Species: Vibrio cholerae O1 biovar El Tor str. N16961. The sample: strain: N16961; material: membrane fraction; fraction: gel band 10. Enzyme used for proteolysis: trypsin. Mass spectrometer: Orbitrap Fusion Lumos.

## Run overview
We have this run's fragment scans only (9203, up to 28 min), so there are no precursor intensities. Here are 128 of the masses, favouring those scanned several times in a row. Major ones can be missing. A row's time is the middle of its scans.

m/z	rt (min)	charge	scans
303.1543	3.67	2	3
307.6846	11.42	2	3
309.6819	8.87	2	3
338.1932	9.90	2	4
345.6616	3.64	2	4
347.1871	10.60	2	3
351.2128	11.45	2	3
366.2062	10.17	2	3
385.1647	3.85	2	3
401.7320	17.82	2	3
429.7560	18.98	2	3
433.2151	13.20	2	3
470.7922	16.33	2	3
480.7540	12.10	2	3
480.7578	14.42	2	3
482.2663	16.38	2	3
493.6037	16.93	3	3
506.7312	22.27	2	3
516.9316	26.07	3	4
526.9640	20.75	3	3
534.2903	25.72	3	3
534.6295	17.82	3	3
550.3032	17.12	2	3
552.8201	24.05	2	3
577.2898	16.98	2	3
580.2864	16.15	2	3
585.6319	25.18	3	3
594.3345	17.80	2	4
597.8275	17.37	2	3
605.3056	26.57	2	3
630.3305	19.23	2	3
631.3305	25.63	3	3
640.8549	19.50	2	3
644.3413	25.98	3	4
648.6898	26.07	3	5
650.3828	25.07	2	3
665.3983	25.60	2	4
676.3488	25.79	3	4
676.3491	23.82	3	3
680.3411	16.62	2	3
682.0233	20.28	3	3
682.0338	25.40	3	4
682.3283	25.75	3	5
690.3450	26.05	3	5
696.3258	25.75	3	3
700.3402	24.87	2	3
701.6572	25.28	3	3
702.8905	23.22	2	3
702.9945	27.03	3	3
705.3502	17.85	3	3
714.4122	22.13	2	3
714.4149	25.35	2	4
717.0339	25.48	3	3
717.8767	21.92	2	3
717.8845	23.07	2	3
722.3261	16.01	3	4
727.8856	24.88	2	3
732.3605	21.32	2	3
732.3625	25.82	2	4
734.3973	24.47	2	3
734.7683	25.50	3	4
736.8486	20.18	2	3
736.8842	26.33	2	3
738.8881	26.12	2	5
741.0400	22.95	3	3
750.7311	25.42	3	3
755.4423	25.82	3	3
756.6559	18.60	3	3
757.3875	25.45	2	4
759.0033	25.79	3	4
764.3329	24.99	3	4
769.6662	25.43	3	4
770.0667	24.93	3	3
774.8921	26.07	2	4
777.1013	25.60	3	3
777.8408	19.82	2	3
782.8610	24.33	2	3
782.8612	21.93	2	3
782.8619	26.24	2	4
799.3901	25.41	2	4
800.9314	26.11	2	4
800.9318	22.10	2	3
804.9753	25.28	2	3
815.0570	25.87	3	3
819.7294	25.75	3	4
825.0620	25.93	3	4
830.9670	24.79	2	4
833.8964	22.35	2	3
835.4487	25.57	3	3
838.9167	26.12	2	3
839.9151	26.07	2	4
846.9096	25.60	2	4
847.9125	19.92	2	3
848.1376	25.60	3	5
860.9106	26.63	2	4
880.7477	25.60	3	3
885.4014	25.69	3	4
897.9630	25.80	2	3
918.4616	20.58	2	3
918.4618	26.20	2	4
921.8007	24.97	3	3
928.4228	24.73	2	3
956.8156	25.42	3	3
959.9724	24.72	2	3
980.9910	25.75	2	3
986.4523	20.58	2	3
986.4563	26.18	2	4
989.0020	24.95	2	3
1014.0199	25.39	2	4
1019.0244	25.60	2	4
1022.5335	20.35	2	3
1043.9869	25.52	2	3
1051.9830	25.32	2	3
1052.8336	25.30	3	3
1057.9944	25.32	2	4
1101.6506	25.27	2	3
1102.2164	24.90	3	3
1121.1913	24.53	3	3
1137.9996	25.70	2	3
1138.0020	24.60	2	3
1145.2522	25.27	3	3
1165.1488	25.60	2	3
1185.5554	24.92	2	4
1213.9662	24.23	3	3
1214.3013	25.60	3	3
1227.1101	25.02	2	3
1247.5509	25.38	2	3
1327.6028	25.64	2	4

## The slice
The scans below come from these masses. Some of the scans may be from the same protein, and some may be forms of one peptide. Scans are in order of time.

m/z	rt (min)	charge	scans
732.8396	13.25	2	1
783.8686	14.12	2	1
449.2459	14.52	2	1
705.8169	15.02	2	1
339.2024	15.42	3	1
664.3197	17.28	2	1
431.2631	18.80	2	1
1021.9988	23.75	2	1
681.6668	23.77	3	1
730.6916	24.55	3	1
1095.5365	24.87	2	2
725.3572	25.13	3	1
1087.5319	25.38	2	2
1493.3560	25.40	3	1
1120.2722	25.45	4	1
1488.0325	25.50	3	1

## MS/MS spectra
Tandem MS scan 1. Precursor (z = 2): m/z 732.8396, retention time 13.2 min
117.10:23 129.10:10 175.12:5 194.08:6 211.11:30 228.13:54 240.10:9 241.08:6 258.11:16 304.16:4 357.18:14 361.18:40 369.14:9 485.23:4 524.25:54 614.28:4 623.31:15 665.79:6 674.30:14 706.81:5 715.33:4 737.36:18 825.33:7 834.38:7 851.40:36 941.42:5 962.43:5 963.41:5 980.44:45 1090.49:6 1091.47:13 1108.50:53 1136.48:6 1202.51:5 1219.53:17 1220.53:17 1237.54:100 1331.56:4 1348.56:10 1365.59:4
Best hit: VQEQENNVYGRE (very high, 99%)
Source protein: GMP reductase (guaC, Q9KMW9)
Matched peaks:
117.10 23 ?
129.10 10 ?
175.12 5 ?
194.08 6 ?
211.11 30 b2-NH3+
228.13 54 b2+
240.10 9 int QE-H2O
241.08 6 ?
258.11 16 int QE
304.16 4 y2+
357.18 14 b3+
361.18 40 y3+
369.14 9 ?
485.23 4 ?
524.25 54 y4+
614.28 4 b5+
623.31 15 y5+
665.79 6 ?
674.30 14 y11-H2O++
706.81 5 ?
715.33 4 ?
737.36 18 y6+
825.33 7 b7-NH3+
834.38 7 y7-NH3+
851.40 36 y7+
941.42 5 ?
962.43 5 y8-H2O+
963.41 5 ?
980.44 45 y8+
1090.49 6 y9-H2O+
1091.47 13 y9-NH3+
1108.50 53 y9+
1136.48 6 ?
1202.51 5 ?
1219.53 17 y10-H2O+
1220.53 17 y10-NH3+
1237.54 100 y10+
1331.56 4 ?
1348.56 10 ?
1365.59 4 y11+

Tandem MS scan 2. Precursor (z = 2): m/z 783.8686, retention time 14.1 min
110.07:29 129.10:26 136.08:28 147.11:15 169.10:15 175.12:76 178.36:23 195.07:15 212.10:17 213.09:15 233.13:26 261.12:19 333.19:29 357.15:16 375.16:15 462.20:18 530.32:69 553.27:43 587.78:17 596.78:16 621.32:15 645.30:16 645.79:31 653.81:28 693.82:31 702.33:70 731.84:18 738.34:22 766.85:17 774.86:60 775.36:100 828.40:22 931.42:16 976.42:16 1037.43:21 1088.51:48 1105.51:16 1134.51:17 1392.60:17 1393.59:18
Best hit: YPNSPYAEDAQRR (very high, 99%)
Source protein: Outer membrane protein assembly factor BamD (bamD, Q9KU21)
Matched peaks:
110.07 29 ?
129.10 26 ?
136.08 28 imm(Y)
147.11 15 ?
169.10 15 ?
175.12 76 y1+
178.36 23 ?
195.07 15 ?
212.10 17 int PN
213.09 15 ?
233.13 26 a2+
261.12 19 b2+
333.19 29 ?
357.15 16 b3-H2O+
375.16 15 b3+
462.20 18 b4+
530.32 69 y4+
553.27 43 y9++
587.78 17 y10-H2O++
596.78 16 y10++
621.32 15 ?
645.30 16 y11-NH3++
645.79 31 ?
653.81 28 y11++
693.82 31 y12-NH3++
702.33 70 y12++
731.84 18 ?
738.34 22 ?
766.85 17 ?
774.86 60 parent-H2O++
775.36 100 parent-NH3++
828.40 22 y7-NH3+
931.42 16 ?
976.42 16 ?
1037.43 21 b9+
1088.51 48 y9-NH3+
1105.51 16 ?
1134.51 17 ?
1392.60 17 b12+
1393.59 18 ?

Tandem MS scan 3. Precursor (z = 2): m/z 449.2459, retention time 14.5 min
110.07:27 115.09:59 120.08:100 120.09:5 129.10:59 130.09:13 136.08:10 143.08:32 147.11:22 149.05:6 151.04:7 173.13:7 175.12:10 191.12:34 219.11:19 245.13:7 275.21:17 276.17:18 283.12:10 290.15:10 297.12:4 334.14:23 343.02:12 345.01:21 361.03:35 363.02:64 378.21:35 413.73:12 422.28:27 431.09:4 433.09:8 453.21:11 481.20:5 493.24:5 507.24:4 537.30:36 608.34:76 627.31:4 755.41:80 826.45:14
Best hit: AAFADFKK (very high, 99%)
Source protein: Outer membrane protein assembly factor BamD (bamD, Q9KU21)
Matched peaks:
110.07 27 ?
115.09 59 a2+
120.08 100 imm(F)
120.09 5 ?
129.10 59 y1-H2O+
130.09 13 y1-NH3+
136.08 10 ?
143.08 32 b2+
147.11 22 y1+
149.05 6 ?
151.04 7 ?
173.13 7 ?
175.12 10 ?
191.12 34 int AF-CO
219.11 19 int AF
245.13 7 ?
275.21 17 y2+
276.17 18 int FK
283.12 10 ?
290.15 10 b3+
297.12 4 ?
334.14 23 int FAD
343.02 12 ?
345.01 21 ?
361.03 35 ?
363.02 64 ?
378.21 35 y6++
413.73 12 y7++
422.28 27 y3+
431.09 4 ?
433.09 8 ?
453.21 11 ?
481.20 5 int FADF
493.24 5 ?
507.24 4 ?
537.30 36 y4+
608.34 76 y5+
627.31 4 ?
755.41 80 y6+
826.45 14 y7+

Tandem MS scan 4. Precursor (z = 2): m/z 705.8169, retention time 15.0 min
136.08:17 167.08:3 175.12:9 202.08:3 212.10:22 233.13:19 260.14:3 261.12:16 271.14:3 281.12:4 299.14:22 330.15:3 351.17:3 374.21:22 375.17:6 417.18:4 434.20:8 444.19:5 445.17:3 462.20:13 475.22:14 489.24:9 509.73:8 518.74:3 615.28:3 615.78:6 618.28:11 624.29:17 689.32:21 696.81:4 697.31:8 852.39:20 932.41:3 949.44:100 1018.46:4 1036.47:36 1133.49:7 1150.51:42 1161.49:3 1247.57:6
Against scan 2, the neutral mass is about 156.10 Da lighter. Shared peaks include scan 2's b2+, b3+, b4+ and y1+. Shifted by that mass, divided by the ion's charge: scan 2's y4+ to 374.21 (y3+ here), y9++ to 475.22 (y8++ here), y10++ to 518.74 (y9++ here), y12++ to 624.29 (y11++ here).
Best hit: YPNSPYAEDAQR (very high, 99%)
Source protein: Outer membrane protein assembly factor BamD (bamD, Q9KU21)
Matched peaks:
136.08 17 imm(Y)
167.08 3 ?
175.12 9 y1+
202.08 3 int NS
212.10 22 int PN
233.13 19 a2+
260.14 3 ?
261.12 16 b2+
271.14 3 ?
281.12 4 int PNS-H2O
299.14 22 int PNS
330.15 3 ?
351.17 3 ?
374.21 22 y3+
375.17 6 b3+
417.18 4 ?
434.20 8 a4+
444.19 5 b4-H2O+
445.17 3 b4-NH3+
462.20 13 b4+
475.22 14 y8++
489.24 9 y4+
509.73 8 y9-H2O++
518.74 3 y9++
615.28 3 y11-H2O++
615.78 6 y11-NH3++
618.28 11 y5+
624.29 17 y11++
689.32 21 y6+
696.81 4 parent-H2O++
697.31 8 parent-NH3++
852.39 20 y7+
932.41 3 y8-NH3+
949.44 100 y8+
1018.46 4 y9-H2O+
1036.47 36 y9+
1133.49 7 y10-NH3+
1150.51 42 y10+
1161.49 3 ?
1247.57 6 y11+

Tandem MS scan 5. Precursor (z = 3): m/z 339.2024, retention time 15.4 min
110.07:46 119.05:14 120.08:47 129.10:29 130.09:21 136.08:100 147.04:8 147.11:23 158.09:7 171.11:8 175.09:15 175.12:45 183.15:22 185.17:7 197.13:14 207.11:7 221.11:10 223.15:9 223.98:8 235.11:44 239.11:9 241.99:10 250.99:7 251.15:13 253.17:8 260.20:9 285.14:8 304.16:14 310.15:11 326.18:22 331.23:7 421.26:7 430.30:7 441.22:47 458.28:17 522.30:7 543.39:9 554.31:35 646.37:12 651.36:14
Best hit: YATHIVALK (very high, 99%)
Source protein: Iron(III) ABC transporter, ATP-binding protein (VC_0201, Q9KVE5)
Matched peaks:
110.07 46 imm(H)
119.05 14 ?
120.08 47 ?
129.10 29 y1-H2O+
130.09 21 y1-NH3+
136.08 100 imm(Y)
147.04 8 ?
147.11 23 y1+
158.09 7 ?
171.11 8 ?
175.09 15 ?
175.12 45 ?
183.15 22 ?
185.17 7 ?
197.13 14 ?
207.11 7 a2+
221.11 10 ?
223.15 9 ?
223.98 8 ?
235.11 44 b2+
239.11 9 ?
241.99 10 ?
250.99 7 ?
251.15 13 ?
253.17 8 ?
260.20 9 y2+
285.14 8 ?
304.16 14 ?
310.15 11 int ATH
326.18 22 ?
331.23 7 y3+
421.26 7 int HIVA
430.30 7 y4+
441.22 47 ?
458.28 17 ?
522.30 7 ?
543.39 9 y5+
554.31 35 ?
646.37 12 ?
651.36 14 ?

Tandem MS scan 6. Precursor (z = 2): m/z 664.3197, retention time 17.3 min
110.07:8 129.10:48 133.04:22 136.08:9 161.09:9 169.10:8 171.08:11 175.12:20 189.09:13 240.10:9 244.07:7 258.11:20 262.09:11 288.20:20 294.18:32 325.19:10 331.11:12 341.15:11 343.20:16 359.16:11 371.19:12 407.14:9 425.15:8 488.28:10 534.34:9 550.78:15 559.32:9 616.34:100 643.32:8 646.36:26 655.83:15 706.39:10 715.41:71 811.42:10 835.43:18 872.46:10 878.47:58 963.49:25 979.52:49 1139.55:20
Best hit: STC[Carbamidomethyl]TYVGAAELR (very high, 99%)
Source protein: GMP reductase (guaC, Q9KMW9)
Matched peaks:
110.07 8 ?
129.10 48 ?
133.04 22 imm(C(cam))
136.08 9 imm(Y)
161.09 9 a2+
169.10 8 ?
171.08 11 b2-H2O+
175.12 20 y1+
189.09 13 b2+
240.10 9 ?
244.07 7 int TC[Carbamidomethyl]-H2O
258.11 20 ?
262.09 11 int TC[Carbamidomethyl]
288.20 20 y2+
294.18 32 ?
325.19 10 ?
331.11 12 b3-H2O+
341.15 11 ?
343.20 16 ?
359.16 11 ?
371.19 12 ?
407.14 9 int C[Carbamidomethyl]TY-H2O
425.15 8 int C[Carbamidomethyl]TY
488.28 10 y4+
534.34 9 ?
550.78 15 ?
559.32 9 y5+
616.34 100 y6+
643.32 8 ?
646.36 26 ?
655.83 15 ?
706.39 10 ?
715.41 71 y7+
811.42 10 ?
835.43 18 ?
872.46 10 ?
878.47 58 y8+
963.49 25 ?
979.52 49 y9+
1139.55 20 y10+

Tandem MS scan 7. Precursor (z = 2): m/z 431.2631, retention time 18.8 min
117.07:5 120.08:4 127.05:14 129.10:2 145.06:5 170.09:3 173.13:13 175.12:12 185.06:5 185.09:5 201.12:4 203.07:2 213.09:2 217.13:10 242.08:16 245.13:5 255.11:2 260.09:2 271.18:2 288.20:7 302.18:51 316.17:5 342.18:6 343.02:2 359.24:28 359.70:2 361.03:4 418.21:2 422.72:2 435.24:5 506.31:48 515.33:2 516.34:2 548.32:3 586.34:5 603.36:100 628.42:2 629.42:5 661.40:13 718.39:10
Best hit: TVLLPYR (high, 90%)
Source protein: GMP reductase (guaC, Q9KMW9)
Matched peaks:
117.07 5 ?
120.08 4 ?
127.05 14 ?
129.10 2 ?
145.06 5 ?
170.09 3 ?
173.13 13 a2+
175.12 12 y1+
185.06 5 ?
185.09 5 ?
201.12 4 b2+
203.07 2 ?
213.09 2 ?
217.13 10 ?
242.08 16 ?
245.13 5 ?
255.11 2 ?
260.09 2 ?
271.18 2 ?
288.20 7 ?
302.18 51 ?
316.17 5 ?
342.18 6 ?
343.02 2 ?
359.24 28 ?
359.70 2 ?
361.03 4 ?
418.21 2 y3-NH3+
422.72 2 ?
435.24 5 y3+
506.31 48 ?
515.33 2 ?
516.34 2 ?
548.32 3 y4+
586.34 5 ?
603.36 100 ?
628.42 2 ?
629.42 5 ?
661.40 13 y5+
718.39 10 ?
Probable second peptide in the scan: GSDPFALR [z=2] - b2+ at 145.06, b3+ at 260.09, y2+ at 288.20, y3+ at 359.24, y4+ at 506.31, y5+ at 603.36, y6+ at 718.39

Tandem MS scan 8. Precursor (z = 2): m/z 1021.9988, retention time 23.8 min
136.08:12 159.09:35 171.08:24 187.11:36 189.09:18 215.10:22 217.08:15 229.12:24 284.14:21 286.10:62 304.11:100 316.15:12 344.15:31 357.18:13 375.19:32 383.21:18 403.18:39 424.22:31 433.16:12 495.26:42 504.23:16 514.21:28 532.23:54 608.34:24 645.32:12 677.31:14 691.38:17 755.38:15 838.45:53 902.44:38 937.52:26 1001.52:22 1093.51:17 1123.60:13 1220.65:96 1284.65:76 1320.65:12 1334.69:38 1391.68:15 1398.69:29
Best hit: STDVEINPWVFM[Oxidation]IAGGYK (very high, 99%)
Source protein: Outer membrane protein W (ompW, P17266)
Matched peaks:
136.08 12 imm(Y)
159.09 35 imm(W)
171.08 24 b2-H2O+
187.11 36 int DV-CO
189.09 18 b2+
215.10 22 int DV
217.08 15 int TD
229.12 24 int VE
284.14 21 int PW
286.10 62 b3-H2O+
304.11 100 b3+
316.15 12 int TDV
344.15 31 int DVE
357.18 13 int EIN
375.19 32 a4+
383.21 18 int PWV
403.18 39 b4+
424.22 31 y4+
433.16 12 ?
495.26 42 y5+
504.23 16 a5+
514.21 28 b5-H2O+
532.23 54 b5+
608.34 24 y6+
645.32 12 b6+
677.31 14 int PWVFM[Oxidation]
691.38 17 y7-CH4SO+
755.38 15 y7+
838.45 53 y8-CH4SO+
902.44 38 y8+
937.52 26 y9-CH4SO+
1001.52 22 y9+
1093.51 17 ?
1123.60 13 y10-CH4SO+
1220.65 96 y11-CH4SO+
1284.65 76 y11+
1320.65 12 ?
1334.69 38 y12-CH4SO+
1391.68 15 ?
1398.69 29 y12+

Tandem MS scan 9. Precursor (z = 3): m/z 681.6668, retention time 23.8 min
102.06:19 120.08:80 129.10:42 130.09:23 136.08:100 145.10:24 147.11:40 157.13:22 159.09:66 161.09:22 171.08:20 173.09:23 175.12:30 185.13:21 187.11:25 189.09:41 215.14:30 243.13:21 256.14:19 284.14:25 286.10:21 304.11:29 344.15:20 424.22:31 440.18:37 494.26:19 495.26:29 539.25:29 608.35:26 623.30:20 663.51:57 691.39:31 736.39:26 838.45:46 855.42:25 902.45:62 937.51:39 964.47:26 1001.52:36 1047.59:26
Same neutral mass as scan 8, at another charge and at about the same time. Recurring here: that scan's b2+, b3+, y4+, y5+, y6+, y8+ and y9+.
Best hit: STDVEINPWVFM[Oxidation]IAGGYK (high, 90%)
Source protein: Outer membrane protein W (ompW, P17266)
Matched peaks:
102.06 19 imm(E)
120.08 80 imm(F)
129.10 42 y1-H2O+
130.09 23 y1-NH3+
136.08 100 imm(Y)
145.10 24 ?
147.11 40 y1+
157.13 22 int IA-CO
159.09 66 imm(W)
161.09 22 a2+
171.08 20 b2-H2O+
173.09 23 ?
175.12 30 ?
185.13 21 int IA
187.11 25 ?
189.09 41 b2+
215.14 30 ?
243.13 21 ?
256.14 19 ?
284.14 25 int PW
286.10 21 b3-H2O+
304.11 29 b3+
344.15 20 int DVE
424.22 31 y4+
440.18 37 ?
494.26 19 ?
495.26 29 y5+
539.25 29 ?
608.35 26 y6+
623.30 20 ?
663.51 57 ?
691.39 31 ?
736.39 26 ?
838.45 46 y8-CH4SO+
855.42 25 ?
902.45 62 y8+
937.51 39 ?
964.47 26 ?
1001.52 36 y9+
1047.59 26 ?

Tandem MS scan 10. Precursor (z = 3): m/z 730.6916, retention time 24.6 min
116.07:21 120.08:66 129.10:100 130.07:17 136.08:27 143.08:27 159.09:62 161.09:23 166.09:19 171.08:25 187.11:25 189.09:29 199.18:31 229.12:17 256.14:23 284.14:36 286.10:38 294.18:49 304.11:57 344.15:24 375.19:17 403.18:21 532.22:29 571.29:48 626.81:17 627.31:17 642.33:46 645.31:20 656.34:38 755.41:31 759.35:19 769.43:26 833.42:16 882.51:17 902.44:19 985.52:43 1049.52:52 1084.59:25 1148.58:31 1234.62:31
Compared with scan 8, this peptide measures about 147.07 Da heavier. Shared peaks include scan 8's b2+, b3+, b4+, b5+ and b6+. Moved by the same mass: scan 8's y4+ to 571.29 (y5+ here), y5+ to 642.33 (y6+ here), y6+ to 755.41 (y7+ here), y7+ to 902.44 (y8+ here), y8+ to 1049.52 (y9+ here).
Best hit: STDVEINPWVFM[Oxidation]IAGGYKF (very high, 99%)
Source protein: Outer membrane protein W (ompW, P17266)
Matched peaks:
116.07 21 ?
120.08 66 imm(F)
129.10 100 ?
130.07 17 ?
136.08 27 imm(Y)
143.08 27 ?
159.09 62 imm(W)
161.09 23 a2+
166.09 19 y1+
171.08 25 b2-H2O+
187.11 25 ?
189.09 29 b2+
199.18 31 ?
229.12 17 int VE
256.14 23 int PW-CO
284.14 36 int PW
286.10 38 b3-H2O+
294.18 49 y2+
304.11 57 b3+
344.15 24 int DVE
375.19 17 a4+
403.18 21 b4+
532.22 29 b5+
571.29 48 y5+
626.81 17 ?
627.31 17 b6-H2O+
642.33 46 y6+
645.31 20 b6+
656.34 38 ?
755.41 31 y7+
759.35 19 b7+
769.43 26 ?
833.42 16 ?
882.51 17 ?
902.44 19 y8+
985.52 43 y9-CH4SO+
1049.52 52 y9+
1084.59 25 y10-CH4SO+
1148.58 31 y10+
1234.62 31 ?

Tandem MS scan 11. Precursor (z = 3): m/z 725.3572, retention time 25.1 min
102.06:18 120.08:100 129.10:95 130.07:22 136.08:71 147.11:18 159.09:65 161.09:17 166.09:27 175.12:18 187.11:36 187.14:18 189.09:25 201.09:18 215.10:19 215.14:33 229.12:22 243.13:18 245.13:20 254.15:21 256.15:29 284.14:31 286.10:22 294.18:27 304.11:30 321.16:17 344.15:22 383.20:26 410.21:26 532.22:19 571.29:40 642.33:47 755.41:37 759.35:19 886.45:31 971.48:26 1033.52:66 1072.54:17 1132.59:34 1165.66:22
Relative to scan 10, the neutral mass is about 16.00 Da lighter. Shared peaks include scan 10's b3+, b5+, b7+, y1+, y2+, y5+, y6+ and y7+. Shifted by that mass: scan 10's y8+ to 886.45, y9+ to 1033.52, y10+ to 1132.59.
Best hit: STDVEINPWVFMIAGGYKF (very high, 99%)
Source protein: Outer membrane protein W (ompW, P17266)
Matched peaks:
102.06 18 imm(E)
120.08 100 imm(F)
129.10 95 ?
130.07 22 ?
136.08 71 imm(Y)
147.11 18 ?
159.09 65 imm(W)
161.09 17 a2+
166.09 27 y1+
175.12 18 ?
187.11 36 int DV-CO
187.14 18 ?
189.09 25 b2+
201.09 18 ?
215.10 19 int DV
215.14 33 int EI-CO
229.12 22 int VE
243.13 18 int EI
245.13 20 int MI
254.15 21 ?
256.15 29 int PW-CO
284.14 31 int PW
286.10 22 b3-H2O+
294.18 27 y2+
304.11 30 b3+
321.16 17 ?
344.15 22 int DVE
383.20 26 ?
410.21 26 ?
532.22 19 b5+
571.29 40 y5+
642.33 47 y6+
755.41 37 y7+
759.35 19 b7+
886.45 31 y8+
971.48 26 ?
1033.52 66 y9+
1072.54 17 ?
1132.59 34 y10+
1165.66 22 ?

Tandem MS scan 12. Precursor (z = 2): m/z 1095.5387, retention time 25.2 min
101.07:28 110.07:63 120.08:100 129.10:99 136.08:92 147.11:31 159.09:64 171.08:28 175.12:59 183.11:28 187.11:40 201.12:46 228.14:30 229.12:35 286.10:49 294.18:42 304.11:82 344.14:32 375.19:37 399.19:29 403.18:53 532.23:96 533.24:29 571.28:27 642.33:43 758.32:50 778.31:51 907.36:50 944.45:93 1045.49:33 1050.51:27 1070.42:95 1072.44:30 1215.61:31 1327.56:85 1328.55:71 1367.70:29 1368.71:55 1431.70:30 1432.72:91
The same neutral mass as scan 10, in a different charge state. The peaks in common include that scan's b3+, b4+, b5+, y2+, y5+ and y6+.
Best hit: STDVEINPWVFM[Oxidation]IAGGYKF (high, 90%)
Source protein: Outer membrane protein W (ompW, P17266)
Matched peaks:
101.07 28 ?
110.07 63 ?
120.08 100 imm(F)
129.10 99 ?
136.08 92 imm(Y)
147.11 31 ?
159.09 64 imm(W)
171.08 28 b2-H2O+
175.12 59 ?
183.11 28 ?
187.11 40 ?
201.12 46 ?
228.14 30 ?
229.12 35 ?
286.10 49 b3-H2O+
294.18 42 y2+
304.11 82 b3+
344.14 32 int DVE
375.19 37 a4+
399.19 29 ?
403.18 53 b4+
532.23 96 b5+
533.24 29 ?
571.28 27 y5+
642.33 43 y6+
758.32 50 ?
778.31 51 ?
907.36 50 ?
944.45 93 ?
1045.49 33 ?
1050.51 27 ?
1070.42 95 ?
1072.44 30 ?
1215.61 31 ?
1327.56 85 ?
1328.55 71 ?
1367.70 29 ?
1368.71 55 ?
1431.70 30 y12+
1432.72 91 ?

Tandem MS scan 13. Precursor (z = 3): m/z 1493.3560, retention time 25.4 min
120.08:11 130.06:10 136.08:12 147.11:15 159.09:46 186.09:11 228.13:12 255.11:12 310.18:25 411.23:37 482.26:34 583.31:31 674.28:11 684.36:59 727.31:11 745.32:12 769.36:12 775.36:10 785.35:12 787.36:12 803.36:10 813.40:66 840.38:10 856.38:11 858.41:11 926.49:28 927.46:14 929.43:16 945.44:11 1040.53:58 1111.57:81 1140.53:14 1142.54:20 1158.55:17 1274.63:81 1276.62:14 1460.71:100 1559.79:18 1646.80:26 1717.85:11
Best hit: LDDSWGLAANVGFDYM[Oxidation]LNDSWFLNASVWYANIETTATYK (very high, 98%)
Source protein: Outer membrane protein W (ompW, P17266)
Matched peaks:
120.08 11 imm(F)
130.06 10 ?
136.08 12 imm(Y)
147.11 15 y1+
159.09 46 imm(W)
186.09 11 int AN
228.13 12 int LN
255.11 12 ?
310.18 25 y2+
411.23 37 y3+
482.26 34 y4+
583.31 31 y5+
674.28 11 b6+
684.36 59 y6+
727.31 11 ?
745.32 12 ?
769.36 12 b7-H2O+
775.36 10 ?
785.35 12 ?
787.36 12 b7+
803.36 10 ?
813.40 66 y7+
840.38 10 b8-H2O+
856.38 11 ?
858.41 11 b8+
926.49 28 y8+
927.46 14 ?
929.43 16 b9+
945.44 11 ?
1040.53 58 y9+
1111.57 81 y10+
1140.53 14 ?
1142.54 20 b11+
1158.55 17 ?
1274.63 81 y11+
1276.62 14 ?
1460.71 100 y12+
1559.79 18 y13+
1646.80 26 y14+
1717.85 11 y15+

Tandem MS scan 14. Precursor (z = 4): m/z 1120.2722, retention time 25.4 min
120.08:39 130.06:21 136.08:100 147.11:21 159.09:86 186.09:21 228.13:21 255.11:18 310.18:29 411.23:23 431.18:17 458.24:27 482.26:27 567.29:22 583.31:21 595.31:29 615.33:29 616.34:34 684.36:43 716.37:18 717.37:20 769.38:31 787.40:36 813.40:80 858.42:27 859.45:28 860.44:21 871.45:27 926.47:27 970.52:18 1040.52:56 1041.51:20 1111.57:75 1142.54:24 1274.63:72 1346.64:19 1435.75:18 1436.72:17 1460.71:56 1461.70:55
The same neutral mass as scan 13, in a different charge state and at about the same time. The peaks in common include scan 13's y5+, y6+, y7+, y8+, y9+, y10+, y11+ and y12+.
Best hit: LDDSWGLAANVGFDYM[Oxidation]LNDSWFLNASVWYANIETTATYK (high, 90%)
Source protein: Outer membrane protein W (ompW, P17266)
Matched peaks:
120.08 39 imm(F)
130.06 21 ?
136.08 100 imm(Y)
147.11 21 y1+
159.09 86 imm(W)
186.09 21 int AN
228.13 21 int LN
255.11 18 ?
310.18 29 y2+
411.23 23 y3+
431.18 17 b4+
458.24 27 ?
482.26 27 y4+
567.29 22 ?
583.31 21 y5+
595.31 29 ?
615.33 29 ?
616.34 34 ?
684.36 43 y6+
716.37 18 ?
717.37 20 ?
769.38 31 ?
787.40 36 ?
813.40 80 y7+
858.42 27 ?
859.45 28 ?
860.44 21 ?
871.45 27 ?
926.47 27 y8+
970.52 18 ?
1040.52 56 y9+
1041.51 20 ?
1111.57 75 y10+
1142.54 24 b11+
1274.63 72 y11+
1346.64 19 b13+
1435.75 18 ?
1436.72 17 ?
1460.71 56 y12+
1461.70 55 ?

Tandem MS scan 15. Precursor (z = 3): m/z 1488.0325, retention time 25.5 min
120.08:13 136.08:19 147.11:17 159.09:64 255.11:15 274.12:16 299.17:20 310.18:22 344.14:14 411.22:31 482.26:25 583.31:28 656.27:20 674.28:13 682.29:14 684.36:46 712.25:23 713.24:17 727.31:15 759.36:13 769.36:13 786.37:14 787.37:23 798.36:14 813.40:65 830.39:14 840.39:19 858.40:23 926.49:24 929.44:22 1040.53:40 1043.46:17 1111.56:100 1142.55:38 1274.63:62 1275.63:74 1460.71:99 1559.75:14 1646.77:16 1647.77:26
Compared with scan 13, this peptide measures about 15.97 Da lighter. Recurring here: scan 13's y5+, y6+, y7+, y8+, y9+, y10+, y11+ and y12+.
Best hit: LDDSWGLAANVGFDYMLNDSWFLNASVWYANIETTATYK (very high, 99%)
Source protein: Outer membrane protein W (ompW, P17266)
Matched peaks:
120.08 13 imm(F)
136.08 19 imm(Y)
147.11 17 y1+
159.09 64 imm(W)
255.11 15 ?
274.12 16 int SW
299.17 20 int LNA
310.18 22 y2+
344.14 14 b3+
411.22 31 y3+
482.26 25 y4+
583.31 28 y5+
656.27 20 b6-H2O+
674.28 13 b6+
682.29 14 ?
684.36 46 y6+
712.25 23 ?
713.24 17 ?
727.31 15 ?
759.36 13 ?
769.36 13 b7-H2O+
786.37 14 ?
787.37 23 b7+
798.36 14 ?
813.40 65 y7+
830.39 14 ?
840.39 19 b8-H2O+
858.40 23 b8+
926.49 24 y8+
929.44 22 b9+
1040.53 40 y9+
1043.46 17 b10+
1111.56 100 y10+
1142.55 38 b11+
1274.63 62 y11+
1275.63 74 y11+ isotope
1460.71 99 y12+
1559.75 14 y13+
1646.77 16 ?
1647.77 26 ?

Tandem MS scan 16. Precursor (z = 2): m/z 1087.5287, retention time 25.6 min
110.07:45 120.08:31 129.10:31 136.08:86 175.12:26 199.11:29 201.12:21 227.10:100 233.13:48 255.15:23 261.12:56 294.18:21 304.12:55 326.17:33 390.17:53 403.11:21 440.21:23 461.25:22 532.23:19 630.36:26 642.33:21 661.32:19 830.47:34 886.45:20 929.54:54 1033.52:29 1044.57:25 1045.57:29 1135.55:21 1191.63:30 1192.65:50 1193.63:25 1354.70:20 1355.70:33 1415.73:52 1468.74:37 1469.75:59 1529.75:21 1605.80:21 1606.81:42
Same neutral mass as scan 11, at another charge. The peaks in common include that scan's b3+, b5+, y2+, y6+, y8+ and y9+.
Best hit: STDVEINPWVFMIAGGYKF (high, 90%)
Source protein: Outer membrane protein W (ompW, P17266)
Matched peaks:
110.07 45 ?
120.08 31 imm(F)
129.10 31 ?
136.08 86 imm(Y)
175.12 26 ?
199.11 29 ?
201.12 21 ?
227.10 100 ?
233.13 48 ?
255.15 23 ?
261.12 56 ?
294.18 21 y2+
304.12 55 b3+
326.17 33 ?
390.17 53 ?
403.11 21 ?
440.21 23 y3-NH3+
461.25 22 ?
532.23 19 b5+
630.36 26 ?
642.33 21 y6+
661.32 19 int PWVFM
830.47 34 ?
886.45 20 y8+
929.54 54 ?
1033.52 29 y9+
1044.57 25 ?
1045.57 29 ?
1135.55 21 ?
1191.63 30 ?
1192.65 50 ?
1193.63 25 ?
1354.70 20 ?
1355.70 33 ?
1415.73 52 y12+
1468.74 37 ?
1469.75 59 ?
1529.75 21 y13+
1605.80 21 ?
1606.81 42 ?
Probable second peptide in the scan: YPEVNASIDGDDLVYHNYFDVSIAVSTPR [z=3] - y1+ at 175.12, b2+ at 261.12, b3+ at 390.17, y6+ at 630.36, y8+ at 830.47, y9+ at 929.54, y10+ at 1044.57, y12+ at 1354.70, y13+ at 1468.74, y14+ at 1605.80

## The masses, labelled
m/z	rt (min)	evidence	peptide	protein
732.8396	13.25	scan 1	VQEQENNVYGRE	guaC
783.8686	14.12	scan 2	YPNSPYAEDAQRR	bamD
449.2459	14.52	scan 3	AAFADFKK	bamD
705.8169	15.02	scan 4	YPNSPYAEDAQR	bamD
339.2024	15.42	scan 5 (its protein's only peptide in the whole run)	YATHIVALK	Iron(III) ABC transporter, ATP-binding protein (Q9KVE5) (rests on one peptide)
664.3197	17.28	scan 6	STC[Carbamidomethyl]TYVGAAELR	guaC
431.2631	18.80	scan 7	TVLLPYR	guaC
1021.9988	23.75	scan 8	STDVEINPWVFM[Oxidation]IAGGYK	ompW
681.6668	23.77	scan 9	STDVEINPWVFM[Oxidation]IAGGYK	ompW
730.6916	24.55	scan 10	STDVEINPWVFM[Oxidation]IAGGYKF	ompW
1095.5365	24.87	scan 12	STDVEINPWVFM[Oxidation]IAGGYKF	ompW
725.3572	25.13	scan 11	STDVEINPWVFMIAGGYKF	ompW
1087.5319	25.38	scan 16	STDVEINPWVFMIAGGYKF	ompW
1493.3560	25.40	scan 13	LDDSWGLAANVGFDYM[Oxidation]LNDSWFLNASVWYANIETTATYK	ompW
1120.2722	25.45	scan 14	LDDSWGLAANVGFDYM[Oxidation]LNDSWFLNASVWYANIETTATYK	ompW
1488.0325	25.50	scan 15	LDDSWGLAANVGFDYMLNDSWFLNASVWYANIETTATYK	ompW

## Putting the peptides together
- Scans 1, 6 and 7: 3 peptides of GMP reductase (guaC, Q9KMW9). These scans cover residues 292-298, 314-325 and 336-347 of its 347 residues.
- Scans 2, 3 and 4: 3 peptides of Outer membrane protein assembly factor BamD (bamD, Q9KU21). These scans cover residues 140-147 and 152-164 of its 241 residues.
- Scans 8, 9, 10, 11, 12, 13, 14, 15 and 16: 3 peptides of Outer membrane protein W (ompW, P17266). These scans cover residues 154-192 and 199-217 of its 217 residues.